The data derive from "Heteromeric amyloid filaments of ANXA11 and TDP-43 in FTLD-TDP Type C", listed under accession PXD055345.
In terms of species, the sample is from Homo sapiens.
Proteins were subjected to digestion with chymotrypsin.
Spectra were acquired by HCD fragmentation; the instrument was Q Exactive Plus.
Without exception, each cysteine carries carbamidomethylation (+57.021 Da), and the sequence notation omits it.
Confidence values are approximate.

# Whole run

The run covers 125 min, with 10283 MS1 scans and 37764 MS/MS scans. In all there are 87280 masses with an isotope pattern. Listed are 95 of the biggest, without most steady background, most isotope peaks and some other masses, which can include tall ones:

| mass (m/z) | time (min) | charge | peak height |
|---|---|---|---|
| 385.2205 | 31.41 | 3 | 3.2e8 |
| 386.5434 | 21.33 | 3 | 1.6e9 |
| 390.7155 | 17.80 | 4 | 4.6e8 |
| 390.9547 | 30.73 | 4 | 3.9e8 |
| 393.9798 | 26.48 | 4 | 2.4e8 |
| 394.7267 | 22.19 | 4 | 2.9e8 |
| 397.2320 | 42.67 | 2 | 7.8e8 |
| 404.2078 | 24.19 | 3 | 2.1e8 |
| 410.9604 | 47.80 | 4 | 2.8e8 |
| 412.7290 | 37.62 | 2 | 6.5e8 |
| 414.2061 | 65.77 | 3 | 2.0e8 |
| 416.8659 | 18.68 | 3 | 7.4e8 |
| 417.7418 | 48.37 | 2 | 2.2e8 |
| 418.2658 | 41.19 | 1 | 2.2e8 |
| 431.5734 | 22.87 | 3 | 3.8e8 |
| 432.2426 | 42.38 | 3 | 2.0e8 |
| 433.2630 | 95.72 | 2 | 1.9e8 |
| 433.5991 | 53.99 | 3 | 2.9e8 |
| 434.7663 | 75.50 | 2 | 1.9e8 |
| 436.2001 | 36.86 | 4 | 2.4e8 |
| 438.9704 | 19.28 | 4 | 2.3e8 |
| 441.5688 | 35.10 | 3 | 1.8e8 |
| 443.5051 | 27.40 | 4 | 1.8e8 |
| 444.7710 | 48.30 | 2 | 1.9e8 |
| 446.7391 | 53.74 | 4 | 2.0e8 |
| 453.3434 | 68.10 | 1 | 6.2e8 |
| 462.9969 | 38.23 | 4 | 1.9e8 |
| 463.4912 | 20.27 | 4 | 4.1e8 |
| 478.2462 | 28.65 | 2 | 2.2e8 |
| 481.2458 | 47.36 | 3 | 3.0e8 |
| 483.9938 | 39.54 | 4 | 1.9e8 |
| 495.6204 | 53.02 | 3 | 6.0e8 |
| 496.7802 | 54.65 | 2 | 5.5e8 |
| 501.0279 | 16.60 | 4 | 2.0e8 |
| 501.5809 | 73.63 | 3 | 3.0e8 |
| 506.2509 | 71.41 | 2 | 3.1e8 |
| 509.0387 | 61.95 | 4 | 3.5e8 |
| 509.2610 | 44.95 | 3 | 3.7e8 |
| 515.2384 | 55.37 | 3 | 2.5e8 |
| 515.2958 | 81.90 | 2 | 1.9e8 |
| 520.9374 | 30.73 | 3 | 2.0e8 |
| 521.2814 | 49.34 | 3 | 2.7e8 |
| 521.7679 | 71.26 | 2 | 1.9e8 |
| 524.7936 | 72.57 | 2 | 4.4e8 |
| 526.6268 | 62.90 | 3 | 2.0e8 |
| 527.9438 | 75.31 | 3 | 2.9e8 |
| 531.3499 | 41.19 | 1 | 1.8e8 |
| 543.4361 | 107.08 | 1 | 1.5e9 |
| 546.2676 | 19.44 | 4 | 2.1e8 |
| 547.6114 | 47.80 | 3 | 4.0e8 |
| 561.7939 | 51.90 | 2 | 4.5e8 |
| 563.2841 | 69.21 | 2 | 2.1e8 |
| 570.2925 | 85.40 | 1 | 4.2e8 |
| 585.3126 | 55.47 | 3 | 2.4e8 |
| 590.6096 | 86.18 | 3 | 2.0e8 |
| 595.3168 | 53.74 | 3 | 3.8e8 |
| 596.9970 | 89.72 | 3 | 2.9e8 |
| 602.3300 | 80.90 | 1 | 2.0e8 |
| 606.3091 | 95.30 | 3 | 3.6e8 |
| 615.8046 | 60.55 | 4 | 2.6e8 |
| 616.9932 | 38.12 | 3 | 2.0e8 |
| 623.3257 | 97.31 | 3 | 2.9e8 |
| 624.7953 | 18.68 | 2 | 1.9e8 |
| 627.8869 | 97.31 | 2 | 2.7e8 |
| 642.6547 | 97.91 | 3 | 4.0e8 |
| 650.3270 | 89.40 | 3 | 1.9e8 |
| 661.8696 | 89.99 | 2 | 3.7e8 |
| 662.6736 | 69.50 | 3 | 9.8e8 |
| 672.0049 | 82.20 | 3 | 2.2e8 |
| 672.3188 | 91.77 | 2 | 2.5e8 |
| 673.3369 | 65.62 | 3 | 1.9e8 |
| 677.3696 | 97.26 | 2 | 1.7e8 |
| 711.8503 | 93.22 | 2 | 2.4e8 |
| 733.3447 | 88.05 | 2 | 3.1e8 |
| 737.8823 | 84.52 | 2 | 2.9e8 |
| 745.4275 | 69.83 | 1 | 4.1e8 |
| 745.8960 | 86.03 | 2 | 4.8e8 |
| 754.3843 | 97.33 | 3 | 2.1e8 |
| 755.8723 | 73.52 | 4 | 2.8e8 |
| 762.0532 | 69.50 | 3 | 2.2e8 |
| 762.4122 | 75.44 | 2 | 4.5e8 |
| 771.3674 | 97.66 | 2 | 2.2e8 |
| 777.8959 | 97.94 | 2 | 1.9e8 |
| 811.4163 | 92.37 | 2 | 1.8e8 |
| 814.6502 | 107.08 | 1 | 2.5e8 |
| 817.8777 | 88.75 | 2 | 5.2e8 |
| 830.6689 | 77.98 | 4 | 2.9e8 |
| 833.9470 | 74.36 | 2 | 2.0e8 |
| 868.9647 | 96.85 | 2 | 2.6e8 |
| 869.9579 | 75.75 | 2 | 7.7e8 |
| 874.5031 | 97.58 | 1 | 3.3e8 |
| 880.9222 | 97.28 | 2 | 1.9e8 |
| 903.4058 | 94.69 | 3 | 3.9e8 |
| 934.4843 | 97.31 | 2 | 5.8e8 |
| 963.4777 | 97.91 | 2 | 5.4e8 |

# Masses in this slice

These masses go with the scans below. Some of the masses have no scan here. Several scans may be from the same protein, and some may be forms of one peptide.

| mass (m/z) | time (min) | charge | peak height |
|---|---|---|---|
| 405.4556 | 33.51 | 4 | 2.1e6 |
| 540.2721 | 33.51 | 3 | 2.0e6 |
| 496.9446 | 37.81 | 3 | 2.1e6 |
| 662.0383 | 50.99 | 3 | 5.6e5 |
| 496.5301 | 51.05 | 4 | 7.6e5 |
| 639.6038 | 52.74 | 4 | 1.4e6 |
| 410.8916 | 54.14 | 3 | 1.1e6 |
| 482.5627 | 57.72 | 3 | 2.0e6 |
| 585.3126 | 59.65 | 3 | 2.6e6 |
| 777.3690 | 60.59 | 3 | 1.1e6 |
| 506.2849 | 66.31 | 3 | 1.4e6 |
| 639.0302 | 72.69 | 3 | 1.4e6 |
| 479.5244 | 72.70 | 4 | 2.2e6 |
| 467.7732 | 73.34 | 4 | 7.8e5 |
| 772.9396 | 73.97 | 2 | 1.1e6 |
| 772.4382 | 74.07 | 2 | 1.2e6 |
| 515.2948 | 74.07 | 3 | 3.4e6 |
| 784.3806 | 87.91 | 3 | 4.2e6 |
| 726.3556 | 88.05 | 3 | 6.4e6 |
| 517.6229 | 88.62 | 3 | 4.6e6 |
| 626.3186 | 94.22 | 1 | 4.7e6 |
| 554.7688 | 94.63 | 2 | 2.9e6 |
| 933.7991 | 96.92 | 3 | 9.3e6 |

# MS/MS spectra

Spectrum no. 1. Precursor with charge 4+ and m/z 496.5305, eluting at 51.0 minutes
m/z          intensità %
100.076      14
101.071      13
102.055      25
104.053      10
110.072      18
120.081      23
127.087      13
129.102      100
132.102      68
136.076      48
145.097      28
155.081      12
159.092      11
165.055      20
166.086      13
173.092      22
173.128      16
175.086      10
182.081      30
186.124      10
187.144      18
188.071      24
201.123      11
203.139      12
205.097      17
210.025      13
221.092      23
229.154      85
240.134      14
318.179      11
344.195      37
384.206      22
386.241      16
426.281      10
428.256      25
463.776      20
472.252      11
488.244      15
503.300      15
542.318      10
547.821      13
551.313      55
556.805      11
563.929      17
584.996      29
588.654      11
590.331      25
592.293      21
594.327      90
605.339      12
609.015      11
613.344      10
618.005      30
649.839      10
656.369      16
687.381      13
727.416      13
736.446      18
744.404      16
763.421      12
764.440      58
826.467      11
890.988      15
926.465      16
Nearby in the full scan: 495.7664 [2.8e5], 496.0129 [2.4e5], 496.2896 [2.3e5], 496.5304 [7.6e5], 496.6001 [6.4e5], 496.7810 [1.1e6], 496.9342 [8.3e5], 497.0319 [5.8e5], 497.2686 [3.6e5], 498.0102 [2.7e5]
Top candidate: KRELEAKAGELARAQEAL
Posterior probability: 99%
From: Huntingtin-interacting protein 1-related protein (HIP1R, O75146)
Annotation: y1+ 132.10, y2+ 203.14, y6+ 687.38, y6++ 344.20, b5+ 656.37, b6+ 727.42, b7++ 428.26, b8++ 463.78, b10++ 556.81, b11++ 613.34, b15++ 826.47, b15+++ 551.31, b16++ 890.99, b16+++ 594.33, b17+++ 618.01, imm(Q) 101.07, imm(E) 102.06

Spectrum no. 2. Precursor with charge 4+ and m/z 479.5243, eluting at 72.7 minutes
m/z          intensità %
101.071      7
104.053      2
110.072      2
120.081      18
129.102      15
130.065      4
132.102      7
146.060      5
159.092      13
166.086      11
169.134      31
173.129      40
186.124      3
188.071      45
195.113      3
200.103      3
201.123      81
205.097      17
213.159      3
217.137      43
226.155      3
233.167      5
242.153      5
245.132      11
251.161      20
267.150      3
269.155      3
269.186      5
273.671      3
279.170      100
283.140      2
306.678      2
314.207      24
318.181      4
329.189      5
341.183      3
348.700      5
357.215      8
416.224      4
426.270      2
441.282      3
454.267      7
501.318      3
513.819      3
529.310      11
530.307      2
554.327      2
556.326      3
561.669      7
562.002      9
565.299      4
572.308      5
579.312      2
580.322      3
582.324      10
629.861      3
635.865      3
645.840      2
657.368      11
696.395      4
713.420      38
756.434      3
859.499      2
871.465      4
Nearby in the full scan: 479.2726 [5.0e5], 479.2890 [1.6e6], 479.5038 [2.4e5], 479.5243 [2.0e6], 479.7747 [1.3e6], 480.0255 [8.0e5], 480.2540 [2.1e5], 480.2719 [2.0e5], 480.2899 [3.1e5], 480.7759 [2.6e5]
Top candidate: ATRSIQVDGKTIKAQIW
Posterior probability: 90%
From: Ras-related protein Rab-11B (RAB11B, Q15907) (or a close relative)
Annotation: y1+ 205.10, y2+ 318.18, y7+ 859.50, y10++ 580.32, y11++ 629.86, b3+ 329.19, b4+ 416.22, b5+ 529.31, b6+ 657.37, b7+ 756.43, b8+ 871.47, b11++ 579.31, b12++ 635.87, b4-NH3++ 200.10, imm(Q) 101.07, imm(W) 159.09

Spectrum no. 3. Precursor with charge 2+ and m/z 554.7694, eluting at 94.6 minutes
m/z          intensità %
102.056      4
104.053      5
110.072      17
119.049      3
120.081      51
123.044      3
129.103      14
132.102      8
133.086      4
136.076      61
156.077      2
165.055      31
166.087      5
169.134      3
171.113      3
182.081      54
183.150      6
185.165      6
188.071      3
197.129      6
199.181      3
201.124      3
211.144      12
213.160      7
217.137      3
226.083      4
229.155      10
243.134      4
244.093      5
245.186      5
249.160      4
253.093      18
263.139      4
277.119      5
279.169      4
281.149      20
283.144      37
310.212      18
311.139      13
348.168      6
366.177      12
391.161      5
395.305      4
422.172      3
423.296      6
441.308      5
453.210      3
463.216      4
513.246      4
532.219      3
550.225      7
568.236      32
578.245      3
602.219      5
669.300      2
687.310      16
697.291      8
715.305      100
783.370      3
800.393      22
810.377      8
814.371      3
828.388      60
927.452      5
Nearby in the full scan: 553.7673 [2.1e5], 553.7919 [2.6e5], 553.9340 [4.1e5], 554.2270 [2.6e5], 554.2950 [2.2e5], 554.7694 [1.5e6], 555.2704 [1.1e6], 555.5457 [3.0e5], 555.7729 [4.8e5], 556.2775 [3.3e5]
Top candidate: HDISDFLVY
Posterior probability: 99%
From: Peroxisomal membrane protein 4 (PXMP4, Q9Y6I8)
Annotation: y1+ 182.08, y2+ 281.15, b2+ 253.09, b3+ 366.18, b4+ 453.21, b5+ 568.24, b6+ 715.31, b7+ 828.39, b8+ 927.45, y2-H2O+ 263.14, b3-H2O+ 348.17, b5-H2O+ 550.23, b6-H2O+ 697.29, b7-H2O+ 810.38, a6+ 687.31, a7+ 800.39, int LV-CO 185.17, int IS 201.12, int LV 213.16, int ISDF 463.22, imm(H) 110.07, imm(F) 120.08, imm(Y) 136.08

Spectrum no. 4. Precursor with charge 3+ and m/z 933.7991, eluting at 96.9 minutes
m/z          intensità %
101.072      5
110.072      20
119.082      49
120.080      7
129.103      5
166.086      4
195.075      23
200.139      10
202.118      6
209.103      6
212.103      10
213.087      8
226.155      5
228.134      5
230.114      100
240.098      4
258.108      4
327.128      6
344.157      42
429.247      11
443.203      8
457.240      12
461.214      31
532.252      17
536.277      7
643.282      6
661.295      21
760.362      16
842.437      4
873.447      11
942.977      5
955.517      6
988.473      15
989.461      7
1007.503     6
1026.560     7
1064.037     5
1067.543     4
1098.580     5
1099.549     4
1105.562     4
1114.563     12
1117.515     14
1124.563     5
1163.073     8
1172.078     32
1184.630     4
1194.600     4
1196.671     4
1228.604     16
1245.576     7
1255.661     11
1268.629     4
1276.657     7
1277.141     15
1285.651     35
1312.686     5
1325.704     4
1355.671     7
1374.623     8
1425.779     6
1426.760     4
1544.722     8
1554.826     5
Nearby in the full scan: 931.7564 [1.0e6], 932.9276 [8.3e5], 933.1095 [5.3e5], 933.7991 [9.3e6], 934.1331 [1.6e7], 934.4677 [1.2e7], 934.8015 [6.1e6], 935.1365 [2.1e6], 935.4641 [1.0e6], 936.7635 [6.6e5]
Top candidate: TQNIDTLERIAGLEQEDLVEAHGTF
Posterior probability: 99%
From: NAD-dependent protein deacetylase sirtuin-2 (SIRT2, Q8IXJ6)
Annotation: y1+ 166.09, y4+ 461.21, y5+ 532.25, y6+ 661.30, y7+ 760.36, y8+ 873.45, y9+ 988.47, y10+ 1117.52, y11+ 1245.58, y12+ 1374.62, y14+ 1544.72, y17++ 942.98, y18++ 1007.50, y19++ 1064.04, y20++ 1114.56, y21++ 1172.08, y23++ 1285.65, b2+ 230.11, b3+ 344.16, b4+ 457.24, b9++ 536.28, b10+ 1184.63, b11+ 1255.66, b12+ 1312.69, b13+ 1425.78, b14+ 1554.83, y4-H2O+ 443.20, y6-H2O+ 643.28, y20-H2O++ 1105.56, y21-H2O++ 1163.07, b2-H2O+ 212.10, b2-NH3+ 213.09, b3-NH3+ 327.13, a2+ 202.12, a4+ 429.25, int NI-CO 200.14, int AH 209.10, int NI 228.13, int EQ-H2O 240.10, int EQ 258.11, imm(Q) 101.07, imm(H) 110.07, imm(F) 120.08

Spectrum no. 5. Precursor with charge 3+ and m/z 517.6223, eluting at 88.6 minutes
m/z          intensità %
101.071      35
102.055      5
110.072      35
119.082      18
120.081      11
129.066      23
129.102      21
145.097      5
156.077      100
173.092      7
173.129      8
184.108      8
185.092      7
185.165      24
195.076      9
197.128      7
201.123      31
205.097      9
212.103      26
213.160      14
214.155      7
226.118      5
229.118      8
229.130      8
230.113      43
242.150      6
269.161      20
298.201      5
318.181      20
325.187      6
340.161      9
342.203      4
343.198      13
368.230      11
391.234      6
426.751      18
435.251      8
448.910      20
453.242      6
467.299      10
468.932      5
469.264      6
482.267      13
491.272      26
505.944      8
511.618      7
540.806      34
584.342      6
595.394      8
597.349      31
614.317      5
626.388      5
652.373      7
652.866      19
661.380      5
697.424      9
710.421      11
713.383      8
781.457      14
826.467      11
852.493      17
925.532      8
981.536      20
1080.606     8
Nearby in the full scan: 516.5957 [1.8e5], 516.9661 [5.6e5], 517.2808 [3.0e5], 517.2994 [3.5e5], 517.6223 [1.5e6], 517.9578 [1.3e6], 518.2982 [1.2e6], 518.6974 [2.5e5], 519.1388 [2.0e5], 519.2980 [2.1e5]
Top candidate: GATQLVEAADKVVLH
Posterior probability: 99%
From: Huntingtin-interacting protein 1-related protein (HIP1R, O75146)
Annotation: y1+ 156.08, y2+ 269.16, y3+ 368.23, y4+ 467.30, y5+ 595.39, y5++ 298.20, y6+ 710.42, y7+ 781.46, y7++ 391.23, y8+ 852.49, y8++ 426.75, y9+ 981.54, y9++ 491.27, y10+ 1080.61, y10++ 540.81, y11++ 597.35, y12++ 661.38, b2+ 129.07, b3+ 230.11, y9-H2O++ 482.27, y12-H2O++ 652.37, y12-NH3++ 652.87, b3-H2O+ 212.10, b4-H2O+ 340.16, b5-H2O+ 453.24, a2+ 101.07, parent-H2O+++ 511.62, int AT-CO 145.10, int AT 173.09, int LV-CO 185.17, int VE-CO 201.12, int LV 213.16, int QL-CO 214.16, int VE 229.12, int QL 242.15, int TQL-H2O 325.19, int LVE 342.20, int TQL 343.20, imm(E) 102.06, imm(H) 110.07

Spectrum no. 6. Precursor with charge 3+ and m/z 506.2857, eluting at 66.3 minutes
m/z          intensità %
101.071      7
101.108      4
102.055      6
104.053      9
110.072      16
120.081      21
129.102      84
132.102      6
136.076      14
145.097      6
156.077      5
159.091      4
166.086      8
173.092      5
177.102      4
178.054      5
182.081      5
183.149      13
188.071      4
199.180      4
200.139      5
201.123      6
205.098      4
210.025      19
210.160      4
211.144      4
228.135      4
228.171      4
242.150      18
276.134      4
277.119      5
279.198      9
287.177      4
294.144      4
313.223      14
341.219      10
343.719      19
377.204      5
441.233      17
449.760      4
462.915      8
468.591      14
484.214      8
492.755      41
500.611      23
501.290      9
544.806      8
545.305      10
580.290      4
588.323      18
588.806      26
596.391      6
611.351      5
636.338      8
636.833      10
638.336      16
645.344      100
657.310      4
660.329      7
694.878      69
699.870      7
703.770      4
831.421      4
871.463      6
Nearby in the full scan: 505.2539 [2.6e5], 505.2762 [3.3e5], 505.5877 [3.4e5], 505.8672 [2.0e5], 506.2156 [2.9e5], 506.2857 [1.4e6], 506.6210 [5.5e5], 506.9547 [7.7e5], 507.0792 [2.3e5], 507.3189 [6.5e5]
Top candidate: KVNSSLSDELRRL
Posterior probability: 99%
From: ARF GTPase-activating protein GIT1 (GIT1, Q9Y2X7)
Annotation: y1+ 132.10, y4++ 279.20, y5++ 343.72, y8++ 501.29, y9++ 544.81, y10++ 588.32, y11++ 645.34, y12++ 694.88, b2+ 228.17, b8+ 831.42, y7-NH3+ 871.46, y11-H2O++ 636.34, y11-NH3++ 636.83, b2-H2O+ 210.16, b2-NH3+ 211.14, b6-H2O+ 611.35, a1+ 101.11, parent-NH3+++ 500.61, imm(E) 102.06, y9++ iso1 545.31

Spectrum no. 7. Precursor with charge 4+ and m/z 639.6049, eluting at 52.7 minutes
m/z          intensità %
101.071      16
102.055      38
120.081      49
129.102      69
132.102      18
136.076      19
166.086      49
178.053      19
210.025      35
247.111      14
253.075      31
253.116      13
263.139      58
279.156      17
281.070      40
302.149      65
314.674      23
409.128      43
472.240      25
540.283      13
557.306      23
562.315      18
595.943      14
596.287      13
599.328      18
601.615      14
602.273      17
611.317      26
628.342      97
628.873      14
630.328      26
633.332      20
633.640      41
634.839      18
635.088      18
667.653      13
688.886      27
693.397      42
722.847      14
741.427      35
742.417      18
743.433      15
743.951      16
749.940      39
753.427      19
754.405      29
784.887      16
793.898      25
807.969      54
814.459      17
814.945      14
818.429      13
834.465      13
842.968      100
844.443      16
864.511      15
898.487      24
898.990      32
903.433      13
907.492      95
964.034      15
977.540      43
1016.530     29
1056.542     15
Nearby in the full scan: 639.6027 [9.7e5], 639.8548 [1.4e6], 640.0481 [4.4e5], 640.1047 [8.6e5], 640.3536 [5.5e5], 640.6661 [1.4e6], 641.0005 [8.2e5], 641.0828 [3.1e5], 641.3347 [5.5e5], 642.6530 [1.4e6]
Top candidate: KSQVNALEGELEEQRKQKQKAL isolated at M+1
Posterior probability: 90%
From: Huntingtin-interacting protein 1-related protein (HIP1R, O75146)
Annotation: y1+ 132.10, y10++ 628.87, y11++ 693.40, y12++ 749.94, y13++ 814.46, y14++ 842.97, y14+++ 562.32, y15++ 907.49, y16++ 964.03, b5+ 557.31, b5++ 279.16, b6+ 628.34, b6++ 314.67, b7+ 741.43, b10+ 1056.54, y14-NH3++ 834.47, y15-H2O++ 898.49, b5-NH3+ 540.28, b6-NH3+ 611.32, imm(Q) 101.07, imm(E) 102.06, y15-H2O++ iso1 898.99

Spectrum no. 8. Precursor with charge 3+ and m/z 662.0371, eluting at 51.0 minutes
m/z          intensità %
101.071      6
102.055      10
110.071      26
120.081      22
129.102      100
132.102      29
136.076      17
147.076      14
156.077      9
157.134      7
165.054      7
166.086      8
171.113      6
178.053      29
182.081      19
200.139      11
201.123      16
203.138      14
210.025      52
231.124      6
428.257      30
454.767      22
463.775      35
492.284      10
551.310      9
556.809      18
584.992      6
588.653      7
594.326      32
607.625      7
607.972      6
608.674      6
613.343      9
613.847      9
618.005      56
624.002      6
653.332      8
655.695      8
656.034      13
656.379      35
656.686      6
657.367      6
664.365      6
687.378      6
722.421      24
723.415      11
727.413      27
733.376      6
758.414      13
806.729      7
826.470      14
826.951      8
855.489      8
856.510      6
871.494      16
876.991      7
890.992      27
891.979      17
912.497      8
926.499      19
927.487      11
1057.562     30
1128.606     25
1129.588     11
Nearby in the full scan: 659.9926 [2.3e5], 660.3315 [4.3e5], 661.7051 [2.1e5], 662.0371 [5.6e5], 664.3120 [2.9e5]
Top candidate: KRELEAKAGELARAQEAL isolated at M+1
Posterior probability: 99%
From: Huntingtin-interacting protein 1-related protein (HIP1R, O75146)
Annotation: y1+ 132.10, y2+ 203.14, y6+ 687.38, y7+ 758.41, y8+ 871.49, y10+ 1057.56, y11+ 1128.61, y13++ 664.37, b5+ 656.38, b6+ 727.41, b7+ 855.49, b7++ 428.26, b8++ 463.78, b9++ 492.28, b10++ 556.81, b11++ 613.34, b15++ 826.47, b16++ 890.99, b17++ 926.50, b8-H2O++ 454.77, parent-H2O+++ 655.70, parent-NH3+++ 656.03, imm(Q) 101.07, imm(E) 102.06, b11++ iso1 613.85

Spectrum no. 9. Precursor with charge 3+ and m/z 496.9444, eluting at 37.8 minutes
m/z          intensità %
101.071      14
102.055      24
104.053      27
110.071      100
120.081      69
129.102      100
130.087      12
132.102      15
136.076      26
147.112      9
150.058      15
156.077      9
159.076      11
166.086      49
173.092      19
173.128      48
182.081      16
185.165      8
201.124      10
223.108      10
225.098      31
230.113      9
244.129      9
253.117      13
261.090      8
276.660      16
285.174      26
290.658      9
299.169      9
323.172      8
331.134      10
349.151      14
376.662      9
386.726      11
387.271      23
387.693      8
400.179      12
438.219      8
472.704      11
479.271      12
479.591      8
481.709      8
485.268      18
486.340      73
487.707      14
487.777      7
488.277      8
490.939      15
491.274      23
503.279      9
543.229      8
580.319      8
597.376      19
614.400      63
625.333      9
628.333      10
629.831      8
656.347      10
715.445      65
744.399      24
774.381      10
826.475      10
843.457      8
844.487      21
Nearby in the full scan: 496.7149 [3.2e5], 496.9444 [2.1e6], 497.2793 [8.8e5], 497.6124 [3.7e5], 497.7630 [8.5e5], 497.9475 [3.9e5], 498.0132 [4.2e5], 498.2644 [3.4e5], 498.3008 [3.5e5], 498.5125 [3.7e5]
Top candidate: KKQEMETQVRVL
Posterior probability: 99%
From: Huntingtin-interacting protein 1-related protein (HIP1R, O75146)
Annotation: y1+ 132.10, y3+ 387.27, y4+ 486.34, y5+ 614.40, y6+ 715.45, y7+ 844.49, b2++ 129.10, b5++ 323.17, b6+ 774.38, b6++ 387.69, b7++ 438.22, b10++ 629.83, y5-NH3+ 597.38, y7-H2O+ 826.48, parent-H2O+++ 490.94, parent-NH3+++ 491.27, imm(Q) 101.07, imm(E) 102.06, imm(M) 104.05

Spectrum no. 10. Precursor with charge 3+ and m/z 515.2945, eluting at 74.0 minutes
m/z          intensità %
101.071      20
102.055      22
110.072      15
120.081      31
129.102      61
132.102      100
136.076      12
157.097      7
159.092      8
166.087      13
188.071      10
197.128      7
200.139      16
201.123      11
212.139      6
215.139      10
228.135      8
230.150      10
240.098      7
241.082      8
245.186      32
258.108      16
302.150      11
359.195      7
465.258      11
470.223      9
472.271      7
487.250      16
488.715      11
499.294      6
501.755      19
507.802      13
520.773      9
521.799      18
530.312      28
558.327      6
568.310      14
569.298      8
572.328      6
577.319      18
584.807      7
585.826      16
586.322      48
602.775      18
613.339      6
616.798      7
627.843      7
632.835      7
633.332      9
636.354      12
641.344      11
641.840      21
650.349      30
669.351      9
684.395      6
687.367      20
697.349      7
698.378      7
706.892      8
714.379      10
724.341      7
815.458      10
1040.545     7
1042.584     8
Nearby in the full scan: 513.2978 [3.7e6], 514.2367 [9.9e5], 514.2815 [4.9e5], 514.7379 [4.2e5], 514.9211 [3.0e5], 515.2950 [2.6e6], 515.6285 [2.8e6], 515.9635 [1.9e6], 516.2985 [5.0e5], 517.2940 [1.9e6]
Top candidate: KTEQVTKNIQELL
Posterior probability: 99%
From: ARF GTPase-activating protein GIT1 (GIT1, Q9Y2X7)
Annotation: y1+ 132.10, y2+ 245.19, b2+ 230.15, b3+ 359.20, b4+ 487.25, b5+ 586.32, b6+ 687.37, b7+ 815.46, b8++ 465.26, b9+ 1042.58, b9++ 521.80, b10++ 585.83, b11++ 650.35, b12++ 706.89, b2-H2O+ 212.14, b4-NH3+ 470.22, b5-H2O+ 568.31, b5-NH3+ 569.30, b6-H2O+ 669.35, b10-NH3++ 577.32, b11-H2O++ 641.34, b11-NH3++ 641.84, b12-NH3++ 698.38, a5+ 558.33, int QV-CO 200.14, int VT 201.12, int QV 228.14, int EQ-H2O 240.10, int EQ 258.11, imm(Q) 101.07, imm(E) 102.06

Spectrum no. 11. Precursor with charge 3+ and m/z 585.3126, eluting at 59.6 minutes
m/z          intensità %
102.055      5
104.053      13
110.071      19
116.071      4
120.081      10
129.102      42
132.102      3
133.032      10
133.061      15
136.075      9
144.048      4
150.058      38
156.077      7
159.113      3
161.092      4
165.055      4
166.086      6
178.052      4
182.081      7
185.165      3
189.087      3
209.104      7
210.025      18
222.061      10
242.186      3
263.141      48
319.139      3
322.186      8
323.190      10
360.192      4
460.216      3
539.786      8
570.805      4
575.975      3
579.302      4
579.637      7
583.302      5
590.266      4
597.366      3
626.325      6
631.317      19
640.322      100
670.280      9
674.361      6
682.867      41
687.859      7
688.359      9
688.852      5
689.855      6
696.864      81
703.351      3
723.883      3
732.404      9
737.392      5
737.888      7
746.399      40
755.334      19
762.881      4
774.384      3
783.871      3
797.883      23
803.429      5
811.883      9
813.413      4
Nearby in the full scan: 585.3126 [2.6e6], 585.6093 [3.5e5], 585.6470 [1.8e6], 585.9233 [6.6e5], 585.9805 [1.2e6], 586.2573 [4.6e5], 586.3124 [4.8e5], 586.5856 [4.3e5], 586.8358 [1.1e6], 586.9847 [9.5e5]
Top candidate: LKELRDHADSNIVIM
Posterior probability: 98%
From: Ras-related protein Rab-11B (RAB11B, Q15907) (or a close relative)
Annotation: y1+ 150.06, y2+ 263.14, b2+ 242.19, b9++ 539.79, b10++ 583.30, b11++ 640.32, b12++ 696.86, b13++ 746.40, b11-H2O++ 631.32, b12-H2O++ 687.86, b13-H2O++ 737.39, b13-NH3++ 737.89, parent-NH3+++ 579.64, int HA 209.10, imm(E) 102.06, imm(M) 104.05, imm(H) 110.07, b12-H2O++ iso1 688.36

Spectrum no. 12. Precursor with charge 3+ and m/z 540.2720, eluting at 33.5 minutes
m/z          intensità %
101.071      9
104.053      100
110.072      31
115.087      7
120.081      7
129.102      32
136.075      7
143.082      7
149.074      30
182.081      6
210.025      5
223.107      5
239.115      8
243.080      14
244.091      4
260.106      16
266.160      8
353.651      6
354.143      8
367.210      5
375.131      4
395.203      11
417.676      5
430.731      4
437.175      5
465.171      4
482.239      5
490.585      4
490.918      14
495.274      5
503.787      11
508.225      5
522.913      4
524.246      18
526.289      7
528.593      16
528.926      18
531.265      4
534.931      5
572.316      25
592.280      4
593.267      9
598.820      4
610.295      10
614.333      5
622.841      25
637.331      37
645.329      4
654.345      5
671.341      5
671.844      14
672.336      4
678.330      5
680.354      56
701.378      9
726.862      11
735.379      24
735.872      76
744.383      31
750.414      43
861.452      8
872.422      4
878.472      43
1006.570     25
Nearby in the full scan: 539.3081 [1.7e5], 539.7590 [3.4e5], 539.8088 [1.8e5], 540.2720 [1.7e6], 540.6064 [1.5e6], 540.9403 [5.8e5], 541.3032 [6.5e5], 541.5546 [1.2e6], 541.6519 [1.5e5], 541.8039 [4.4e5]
Top candidate: MQDTHKQLLERGY
Posterior probability: 99%
From: Bifunctional 3'-phosphoadenosine 5'-phosphosulfate synthase 1 (PAPSS1, O43252)
Annotation: y1+ 182.08, y3+ 395.20, y4+ 524.25, y5+ 637.33, y6+ 750.41, y7+ 878.47, y8+ 1006.57, y8++ 503.79, y9++ 572.32, y10++ 622.84, y11++ 680.35, y12++ 744.38, b2+ 260.11, b3+ 375.13, y7-NH3+ 861.45, y7-H2O++ 430.73, y8-NH3++ 495.27, y10-NH3++ 614.33, y11-NH3++ 671.84, y12-H2O++ 735.38, y12-NH3++ 735.87, b2-NH3+ 243.08, int TH 239.12, int QD 244.09, int HK 266.16, int DTH 354.14, int THK 367.21, int DTHK 482.24, imm(Q) 101.07, imm(M) 104.05, imm(H) 110.07, imm(Y) 136.08

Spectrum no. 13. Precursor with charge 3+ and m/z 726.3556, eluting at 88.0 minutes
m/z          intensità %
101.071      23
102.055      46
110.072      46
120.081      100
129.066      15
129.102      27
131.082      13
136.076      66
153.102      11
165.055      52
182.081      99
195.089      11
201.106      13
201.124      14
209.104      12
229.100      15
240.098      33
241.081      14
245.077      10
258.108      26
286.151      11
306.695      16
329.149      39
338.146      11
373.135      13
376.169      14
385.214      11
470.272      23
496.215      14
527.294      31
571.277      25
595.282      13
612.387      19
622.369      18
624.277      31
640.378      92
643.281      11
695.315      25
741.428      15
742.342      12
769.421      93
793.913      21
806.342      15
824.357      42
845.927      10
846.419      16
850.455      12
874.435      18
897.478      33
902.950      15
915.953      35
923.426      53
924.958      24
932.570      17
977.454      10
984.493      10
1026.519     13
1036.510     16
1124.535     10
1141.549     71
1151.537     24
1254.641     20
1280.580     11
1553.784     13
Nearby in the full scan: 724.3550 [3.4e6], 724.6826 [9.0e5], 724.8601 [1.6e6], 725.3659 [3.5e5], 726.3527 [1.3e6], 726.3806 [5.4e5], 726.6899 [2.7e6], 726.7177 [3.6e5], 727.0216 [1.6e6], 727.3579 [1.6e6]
Top candidate: ERIAGLEQEDLVEAHGTFY
Posterior probability: 99%
From: NAD-dependent protein deacetylase sirtuin-2 (SIRT2, Q8IXJ6)
Annotation: y1+ 182.08, y2+ 329.15, y5+ 624.28, y6+ 695.32, y7+ 824.36, y8+ 923.43, y9+ 1036.51, y10+ 1151.54, y11+ 1280.58, b2+ 286.15, b4+ 470.27, b5+ 527.29, b6+ 640.38, b7+ 769.42, b7++ 385.21, b8+ 897.48, b9+ 1026.52, b10+ 1141.55, b10++ 571.28, b11+ 1254.64, b14+ 1553.78, b15++ 845.93, b16++ 874.44, b17++ 924.96, y7-H2O+ 806.34, b6-H2O+ 622.37, b17-H2O++ 915.95, a1+ 102.06, a6+ 612.39, a7+ 741.43, int AG 129.07, int HG 195.09, int AH 209.10, int EQ-H2O 240.10, int ED 245.08, int EQ 258.11, int EAH 338.15, int QED 373.14, imm(Q) 101.07, imm(H) 110.07, imm(F) 120.08, imm(Y) 136.08

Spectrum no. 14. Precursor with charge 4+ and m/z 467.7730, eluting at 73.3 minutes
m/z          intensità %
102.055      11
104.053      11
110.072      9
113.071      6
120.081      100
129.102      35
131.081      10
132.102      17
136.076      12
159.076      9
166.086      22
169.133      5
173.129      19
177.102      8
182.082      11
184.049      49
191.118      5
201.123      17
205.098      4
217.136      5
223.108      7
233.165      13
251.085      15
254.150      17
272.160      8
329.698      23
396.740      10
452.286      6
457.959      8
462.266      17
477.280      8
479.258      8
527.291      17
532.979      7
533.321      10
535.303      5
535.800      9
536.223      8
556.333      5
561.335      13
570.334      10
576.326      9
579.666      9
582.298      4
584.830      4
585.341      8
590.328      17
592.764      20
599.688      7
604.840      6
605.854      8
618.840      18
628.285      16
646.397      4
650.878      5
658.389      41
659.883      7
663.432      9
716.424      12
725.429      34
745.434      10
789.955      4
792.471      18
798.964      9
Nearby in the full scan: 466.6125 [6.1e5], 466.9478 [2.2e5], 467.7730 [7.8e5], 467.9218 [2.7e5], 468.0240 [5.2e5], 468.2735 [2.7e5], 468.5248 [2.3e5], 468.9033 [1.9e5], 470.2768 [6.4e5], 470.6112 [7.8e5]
Top candidate: ASLFPKRPALEPVRSSL
Posterior probability: 99%
From: ARF GTPase-activating protein GIT1 (GIT1, Q9Y2X7)
Annotation: y1+ 132.10, y4+ 462.27, y5+ 561.34, y6+ 658.39, y6++ 329.70, y13++ 725.43, y14++ 798.96, y14+++ 532.98, y16+++ 599.69, b2+ 159.08, b3+ 272.16, b11++ 605.85, b16+++ 579.67, y2-H2O+ 201.12, y13-H2O++ 716.42, y14-H2O++ 789.96, b3-H2O+ 254.15, a2+ 131.08, int PVRSS 527.29, int PKRPAL 663.43, imm(E) 102.06, imm(F) 120.08

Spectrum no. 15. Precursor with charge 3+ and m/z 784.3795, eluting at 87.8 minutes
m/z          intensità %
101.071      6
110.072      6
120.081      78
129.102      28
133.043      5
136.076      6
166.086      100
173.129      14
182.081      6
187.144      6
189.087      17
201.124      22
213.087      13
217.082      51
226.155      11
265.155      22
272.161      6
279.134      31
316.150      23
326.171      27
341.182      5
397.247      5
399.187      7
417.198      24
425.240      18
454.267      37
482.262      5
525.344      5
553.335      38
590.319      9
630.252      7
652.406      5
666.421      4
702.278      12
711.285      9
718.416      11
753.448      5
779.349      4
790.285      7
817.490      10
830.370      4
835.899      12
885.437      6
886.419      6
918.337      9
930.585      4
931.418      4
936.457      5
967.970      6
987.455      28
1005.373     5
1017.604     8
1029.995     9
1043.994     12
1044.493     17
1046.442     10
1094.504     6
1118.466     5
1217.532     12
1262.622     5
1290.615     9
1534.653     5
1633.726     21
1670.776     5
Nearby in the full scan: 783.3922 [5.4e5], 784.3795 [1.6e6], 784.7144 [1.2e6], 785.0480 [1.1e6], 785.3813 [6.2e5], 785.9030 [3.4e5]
Top candidate: SEVTPKCEDCQSLVKPDIVF
Posterior probability: 99%
From: NAD-dependent protein deacetylase sirtuin-2 (SIRT2, Q8IXJ6)
Annotation: y1+ 166.09, y2+ 265.16, y5+ 590.32, y6+ 718.42, y7+ 817.49, y9+ 1017.60, y16++ 967.97, b2+ 217.08, b3+ 316.15, b4+ 417.20, b8+ 931.42, b9+ 1046.44, b12++ 711.29, b13+ 1534.65, b14+ 1633.73, b17++ 987.46, b18++ 1043.99, b4-H2O+ 399.19, b12-H2O++ 702.28, a2+ 189.09, int VT-CO 173.13, int VT 201.12, int PD 213.09, int PK 226.16, int PDI 326.17, int KPD 341.18, int PDIV 425.24, int KPDI 454.27, int PKCED 630.25, int PKCEDC 790.29, imm(Q) 101.07, imm(F) 120.08, imm(C(cam)) 133.04, b18++ iso1 1044.49

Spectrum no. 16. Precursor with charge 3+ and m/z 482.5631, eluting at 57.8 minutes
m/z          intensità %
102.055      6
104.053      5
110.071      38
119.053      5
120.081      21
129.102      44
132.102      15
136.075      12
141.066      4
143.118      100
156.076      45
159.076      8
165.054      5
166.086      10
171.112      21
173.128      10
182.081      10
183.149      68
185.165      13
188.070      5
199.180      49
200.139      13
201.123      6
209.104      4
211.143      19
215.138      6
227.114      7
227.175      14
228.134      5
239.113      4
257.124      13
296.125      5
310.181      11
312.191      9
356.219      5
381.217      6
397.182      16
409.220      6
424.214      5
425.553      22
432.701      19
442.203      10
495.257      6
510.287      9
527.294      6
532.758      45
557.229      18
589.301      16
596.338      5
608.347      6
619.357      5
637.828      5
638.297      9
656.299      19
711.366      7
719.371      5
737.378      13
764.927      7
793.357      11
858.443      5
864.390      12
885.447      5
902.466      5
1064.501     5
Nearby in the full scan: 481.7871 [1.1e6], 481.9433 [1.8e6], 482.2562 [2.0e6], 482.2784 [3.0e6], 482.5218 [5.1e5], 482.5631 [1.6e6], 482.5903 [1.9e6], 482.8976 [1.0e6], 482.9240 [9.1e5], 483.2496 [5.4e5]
Top candidate: GLGGGMDFDSKKAY
Posterior probability: 98%
From: NAD-dependent protein deacetylase sirtuin-2 (SIRT2, Q8IXJ6)
Annotation: y1+ 182.08, y3+ 381.22, y5+ 596.34, y6+ 711.37, y7+ 858.44, b2+ 171.11, b3+ 228.13, a2+ 143.12, a3+ 200.14, imm(M) 104.05, imm(F) 120.08, imm(Y) 136.08

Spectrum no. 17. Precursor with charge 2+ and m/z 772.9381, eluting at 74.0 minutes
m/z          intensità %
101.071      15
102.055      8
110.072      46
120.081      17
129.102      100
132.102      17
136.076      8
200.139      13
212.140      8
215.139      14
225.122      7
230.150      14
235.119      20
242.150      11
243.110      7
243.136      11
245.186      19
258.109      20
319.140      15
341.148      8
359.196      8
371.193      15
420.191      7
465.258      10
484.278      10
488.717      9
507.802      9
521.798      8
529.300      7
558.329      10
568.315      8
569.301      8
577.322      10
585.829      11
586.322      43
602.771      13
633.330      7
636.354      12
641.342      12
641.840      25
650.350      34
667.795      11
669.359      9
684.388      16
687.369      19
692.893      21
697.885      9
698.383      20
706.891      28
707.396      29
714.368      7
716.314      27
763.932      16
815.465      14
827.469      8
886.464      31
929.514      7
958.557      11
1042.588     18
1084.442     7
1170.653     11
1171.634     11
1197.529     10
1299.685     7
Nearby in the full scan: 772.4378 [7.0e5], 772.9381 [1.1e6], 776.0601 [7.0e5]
Top candidate: KTEQVTKNIQELL isolated at M+1
Posterior probability: 99%
From: ARF GTPase-activating protein GIT1 (GIT1, Q9Y2X7)
Annotation: y1+ 132.10, y2+ 245.19, y8+ 958.56, b2+ 230.15, b3+ 359.20, b5+ 586.32, b6+ 687.37, b7+ 815.47, b8+ 929.51, b8++ 465.26, b9+ 1042.59, b9++ 521.80, b10+ 1170.65, b10++ 585.83, b11+ 1299.69, b11++ 650.35, b12++ 706.89, y4-H2O+ 484.28, b2-H2O+ 212.14, b5-H2O+ 568.32, b5-NH3+ 569.30, b6-H2O+ 669.36, b10-NH3++ 577.32, b11-H2O++ 641.34, b11-NH3++ 641.84, b12-H2O++ 697.89, b12-NH3++ 698.38, a5+ 558.33, parent-NH3++ 763.93, int EL-CO 215.14, int EL-H2O 225.12, int IQ 242.15, int EL 243.14, int EQ 258.11, int IQE 371.19, imm(Q) 101.07, imm(E) 102.06, b12++ iso1 707.40

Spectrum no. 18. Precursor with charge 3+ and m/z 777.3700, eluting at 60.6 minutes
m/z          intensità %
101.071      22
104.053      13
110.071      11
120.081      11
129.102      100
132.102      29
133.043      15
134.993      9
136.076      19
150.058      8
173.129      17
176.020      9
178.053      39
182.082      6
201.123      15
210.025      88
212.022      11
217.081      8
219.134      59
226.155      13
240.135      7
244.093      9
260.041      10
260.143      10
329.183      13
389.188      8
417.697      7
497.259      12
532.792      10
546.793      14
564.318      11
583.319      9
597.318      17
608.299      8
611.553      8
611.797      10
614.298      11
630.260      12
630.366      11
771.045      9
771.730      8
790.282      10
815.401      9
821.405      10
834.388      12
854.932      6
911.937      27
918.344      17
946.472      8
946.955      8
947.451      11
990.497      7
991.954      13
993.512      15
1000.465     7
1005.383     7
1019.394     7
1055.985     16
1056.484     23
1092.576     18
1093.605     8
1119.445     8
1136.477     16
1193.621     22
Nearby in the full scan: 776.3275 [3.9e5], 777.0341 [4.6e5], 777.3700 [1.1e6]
Top candidate: MKEKIFSEVTPKCEDCQSL isolated at M+1
Posterior probability: 99%
From: NAD-dependent protein deacetylase sirtuin-2 (SIRT2, Q8IXJ6)
Annotation: y1+ 132.10, y2+ 219.13, y9+ 1136.48, b2+ 260.14, b3+ 389.19, b5+ 630.37, b8+ 993.51, b8++ 497.26, b9+ 1092.58, b9++ 546.79, b10+ 1193.62, b10++ 597.32, b15++ 911.94, b16++ 991.95, b17++ 1055.99, y2-H2O+ 201.12, y3-H2O+ 329.18, y9-NH3+ 1119.45, int PKCED 630.26, int PKCEDC 790.28, imm(Q) 101.07, imm(M) 104.05, imm(F) 120.08, imm(C(cam)) 133.04, b17++ iso1 1056.48

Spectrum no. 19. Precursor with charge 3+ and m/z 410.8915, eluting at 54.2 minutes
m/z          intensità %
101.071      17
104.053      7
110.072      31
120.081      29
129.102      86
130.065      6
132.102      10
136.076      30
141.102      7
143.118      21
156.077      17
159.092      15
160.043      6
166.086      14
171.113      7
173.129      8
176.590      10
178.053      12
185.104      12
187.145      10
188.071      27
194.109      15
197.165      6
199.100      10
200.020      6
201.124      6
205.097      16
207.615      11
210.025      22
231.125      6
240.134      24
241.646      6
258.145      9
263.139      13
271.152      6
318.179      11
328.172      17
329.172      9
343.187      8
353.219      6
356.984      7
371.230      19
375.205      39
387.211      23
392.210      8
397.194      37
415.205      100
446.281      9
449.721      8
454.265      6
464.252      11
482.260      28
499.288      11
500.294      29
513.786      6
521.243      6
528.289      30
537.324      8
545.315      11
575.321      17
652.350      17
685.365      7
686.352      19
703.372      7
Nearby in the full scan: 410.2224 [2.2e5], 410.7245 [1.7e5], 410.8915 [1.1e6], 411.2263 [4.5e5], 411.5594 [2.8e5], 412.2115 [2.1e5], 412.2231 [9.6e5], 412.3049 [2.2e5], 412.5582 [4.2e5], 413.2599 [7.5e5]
Top candidate: RNGSLQEKLW
Posterior probability: 99%
From: Peroxisomal membrane protein 4 (PXMP4, Q9Y6I8)
Annotation: y1+ 205.10, y2+ 318.18, y3+ 446.28, y4+ 575.32, y5+ 703.37, b2+ 271.15, b3+ 328.17, b4+ 415.21, b5+ 528.29, b9++ 513.79, y5-H2O+ 685.37, y5-NH3+ 686.35, y5-H2O++ 343.19, b3-NH3++ 156.08, b4-H2O+ 397.19, b4-H2O++ 199.10, a4+ 387.21, a5+ 500.29, int GSL-H2O 240.13, int GSL 258.15, int EKL-H2O 353.22, int EKL 371.23, int LQEK 499.29, imm(Q) 101.07, imm(W) 159.09

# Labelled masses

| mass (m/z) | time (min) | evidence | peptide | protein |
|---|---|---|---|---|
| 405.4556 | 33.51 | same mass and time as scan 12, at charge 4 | MQDTHKQLLERGY | PAPSS1 |
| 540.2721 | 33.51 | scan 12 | MQDTHKQLLERGY | PAPSS1 |
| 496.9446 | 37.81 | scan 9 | KKQEMETQVRVL | HIP1R |
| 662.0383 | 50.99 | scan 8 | KRELEAKAGELARAQEAL isolated at M+1 | HIP1R |
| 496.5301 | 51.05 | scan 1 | KRELEAKAGELARAQEAL | HIP1R |
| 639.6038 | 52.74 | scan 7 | KSQVNALEGELEEQRKQKQKAL isolated at M+1 | HIP1R |
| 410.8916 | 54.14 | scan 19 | RNGSLQEKLW | PXMP4 |
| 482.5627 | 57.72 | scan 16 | GLGGGMDFDSKKAY | SIRT2 |
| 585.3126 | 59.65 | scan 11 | LKELRDHADSNIVIM | RAB11B (or a close relative) |
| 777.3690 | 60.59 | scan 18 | MKEKIFSEVTPKCEDCQSL isolated at M+1 | SIRT2 |
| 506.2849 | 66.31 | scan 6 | KVNSSLSDELRRL | GIT1 |
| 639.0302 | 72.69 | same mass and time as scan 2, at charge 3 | ATRSIQVDGKTIKAQIW | RAB11B (or a close relative) |
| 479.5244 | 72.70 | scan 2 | ATRSIQVDGKTIKAQIW | RAB11B (or a close relative) |
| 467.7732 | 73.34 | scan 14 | ASLFPKRPALEPVRSSL | GIT1 |
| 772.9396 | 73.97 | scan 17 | KTEQVTKNIQELL isolated at M+1 | GIT1 |
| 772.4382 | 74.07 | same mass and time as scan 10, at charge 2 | KTEQVTKNIQELL | GIT1 |
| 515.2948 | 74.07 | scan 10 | KTEQVTKNIQELL | GIT1 |
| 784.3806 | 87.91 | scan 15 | SEVTPKCEDCQSLVKPDIVF | SIRT2 |
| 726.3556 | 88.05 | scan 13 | ERIAGLEQEDLVEAHGTFY | SIRT2 |
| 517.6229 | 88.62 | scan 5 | GATQLVEAADKVVLH | HIP1R |
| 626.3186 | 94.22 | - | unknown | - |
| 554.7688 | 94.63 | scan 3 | HDISDFLVY | PXMP4 |
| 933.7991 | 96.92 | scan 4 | TQNIDTLERIAGLEQEDLVEAHGTF | SIRT2 |

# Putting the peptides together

- Scans 1, 5, 7, 8 and 9: 4 peptides of Huntingtin-interacting protein 1-related protein (HIP1R, O75146). These scans cover residues 385-406, 518-535, 882-896 and 977-988 of its 1068 residues.
- Scans 2 and 11: 2 peptides of Ras-related protein Rab-11B (RAB11B, Q15907). These scans cover residues 49-65 and 106-120 of its 218 residues. Each could also come from a close relative.
- Scans 3 and 19: 2 peptides of Peroxisomal membrane protein 4 (PXMP4, Q9Y6I8). These scans cover residues 56-65 and 197-205 of its 212 residues.
- Scans 4, 13, 15, 16 and 18: 5 peptides of NAD-dependent protein deacetylase sirtuin-2 (SIRT2, Q8IXJ6). These scans cover residues 166-191, 209-234 and 302-315 of its 389 residues.
- Scans 6, 10, 14 and 17: 3 peptides of ARF GTPase-activating protein GIT1 (GIT1, Q9Y2X7). These scans cover residues 445-457, 648-660 and 686-702 of its 761 residues.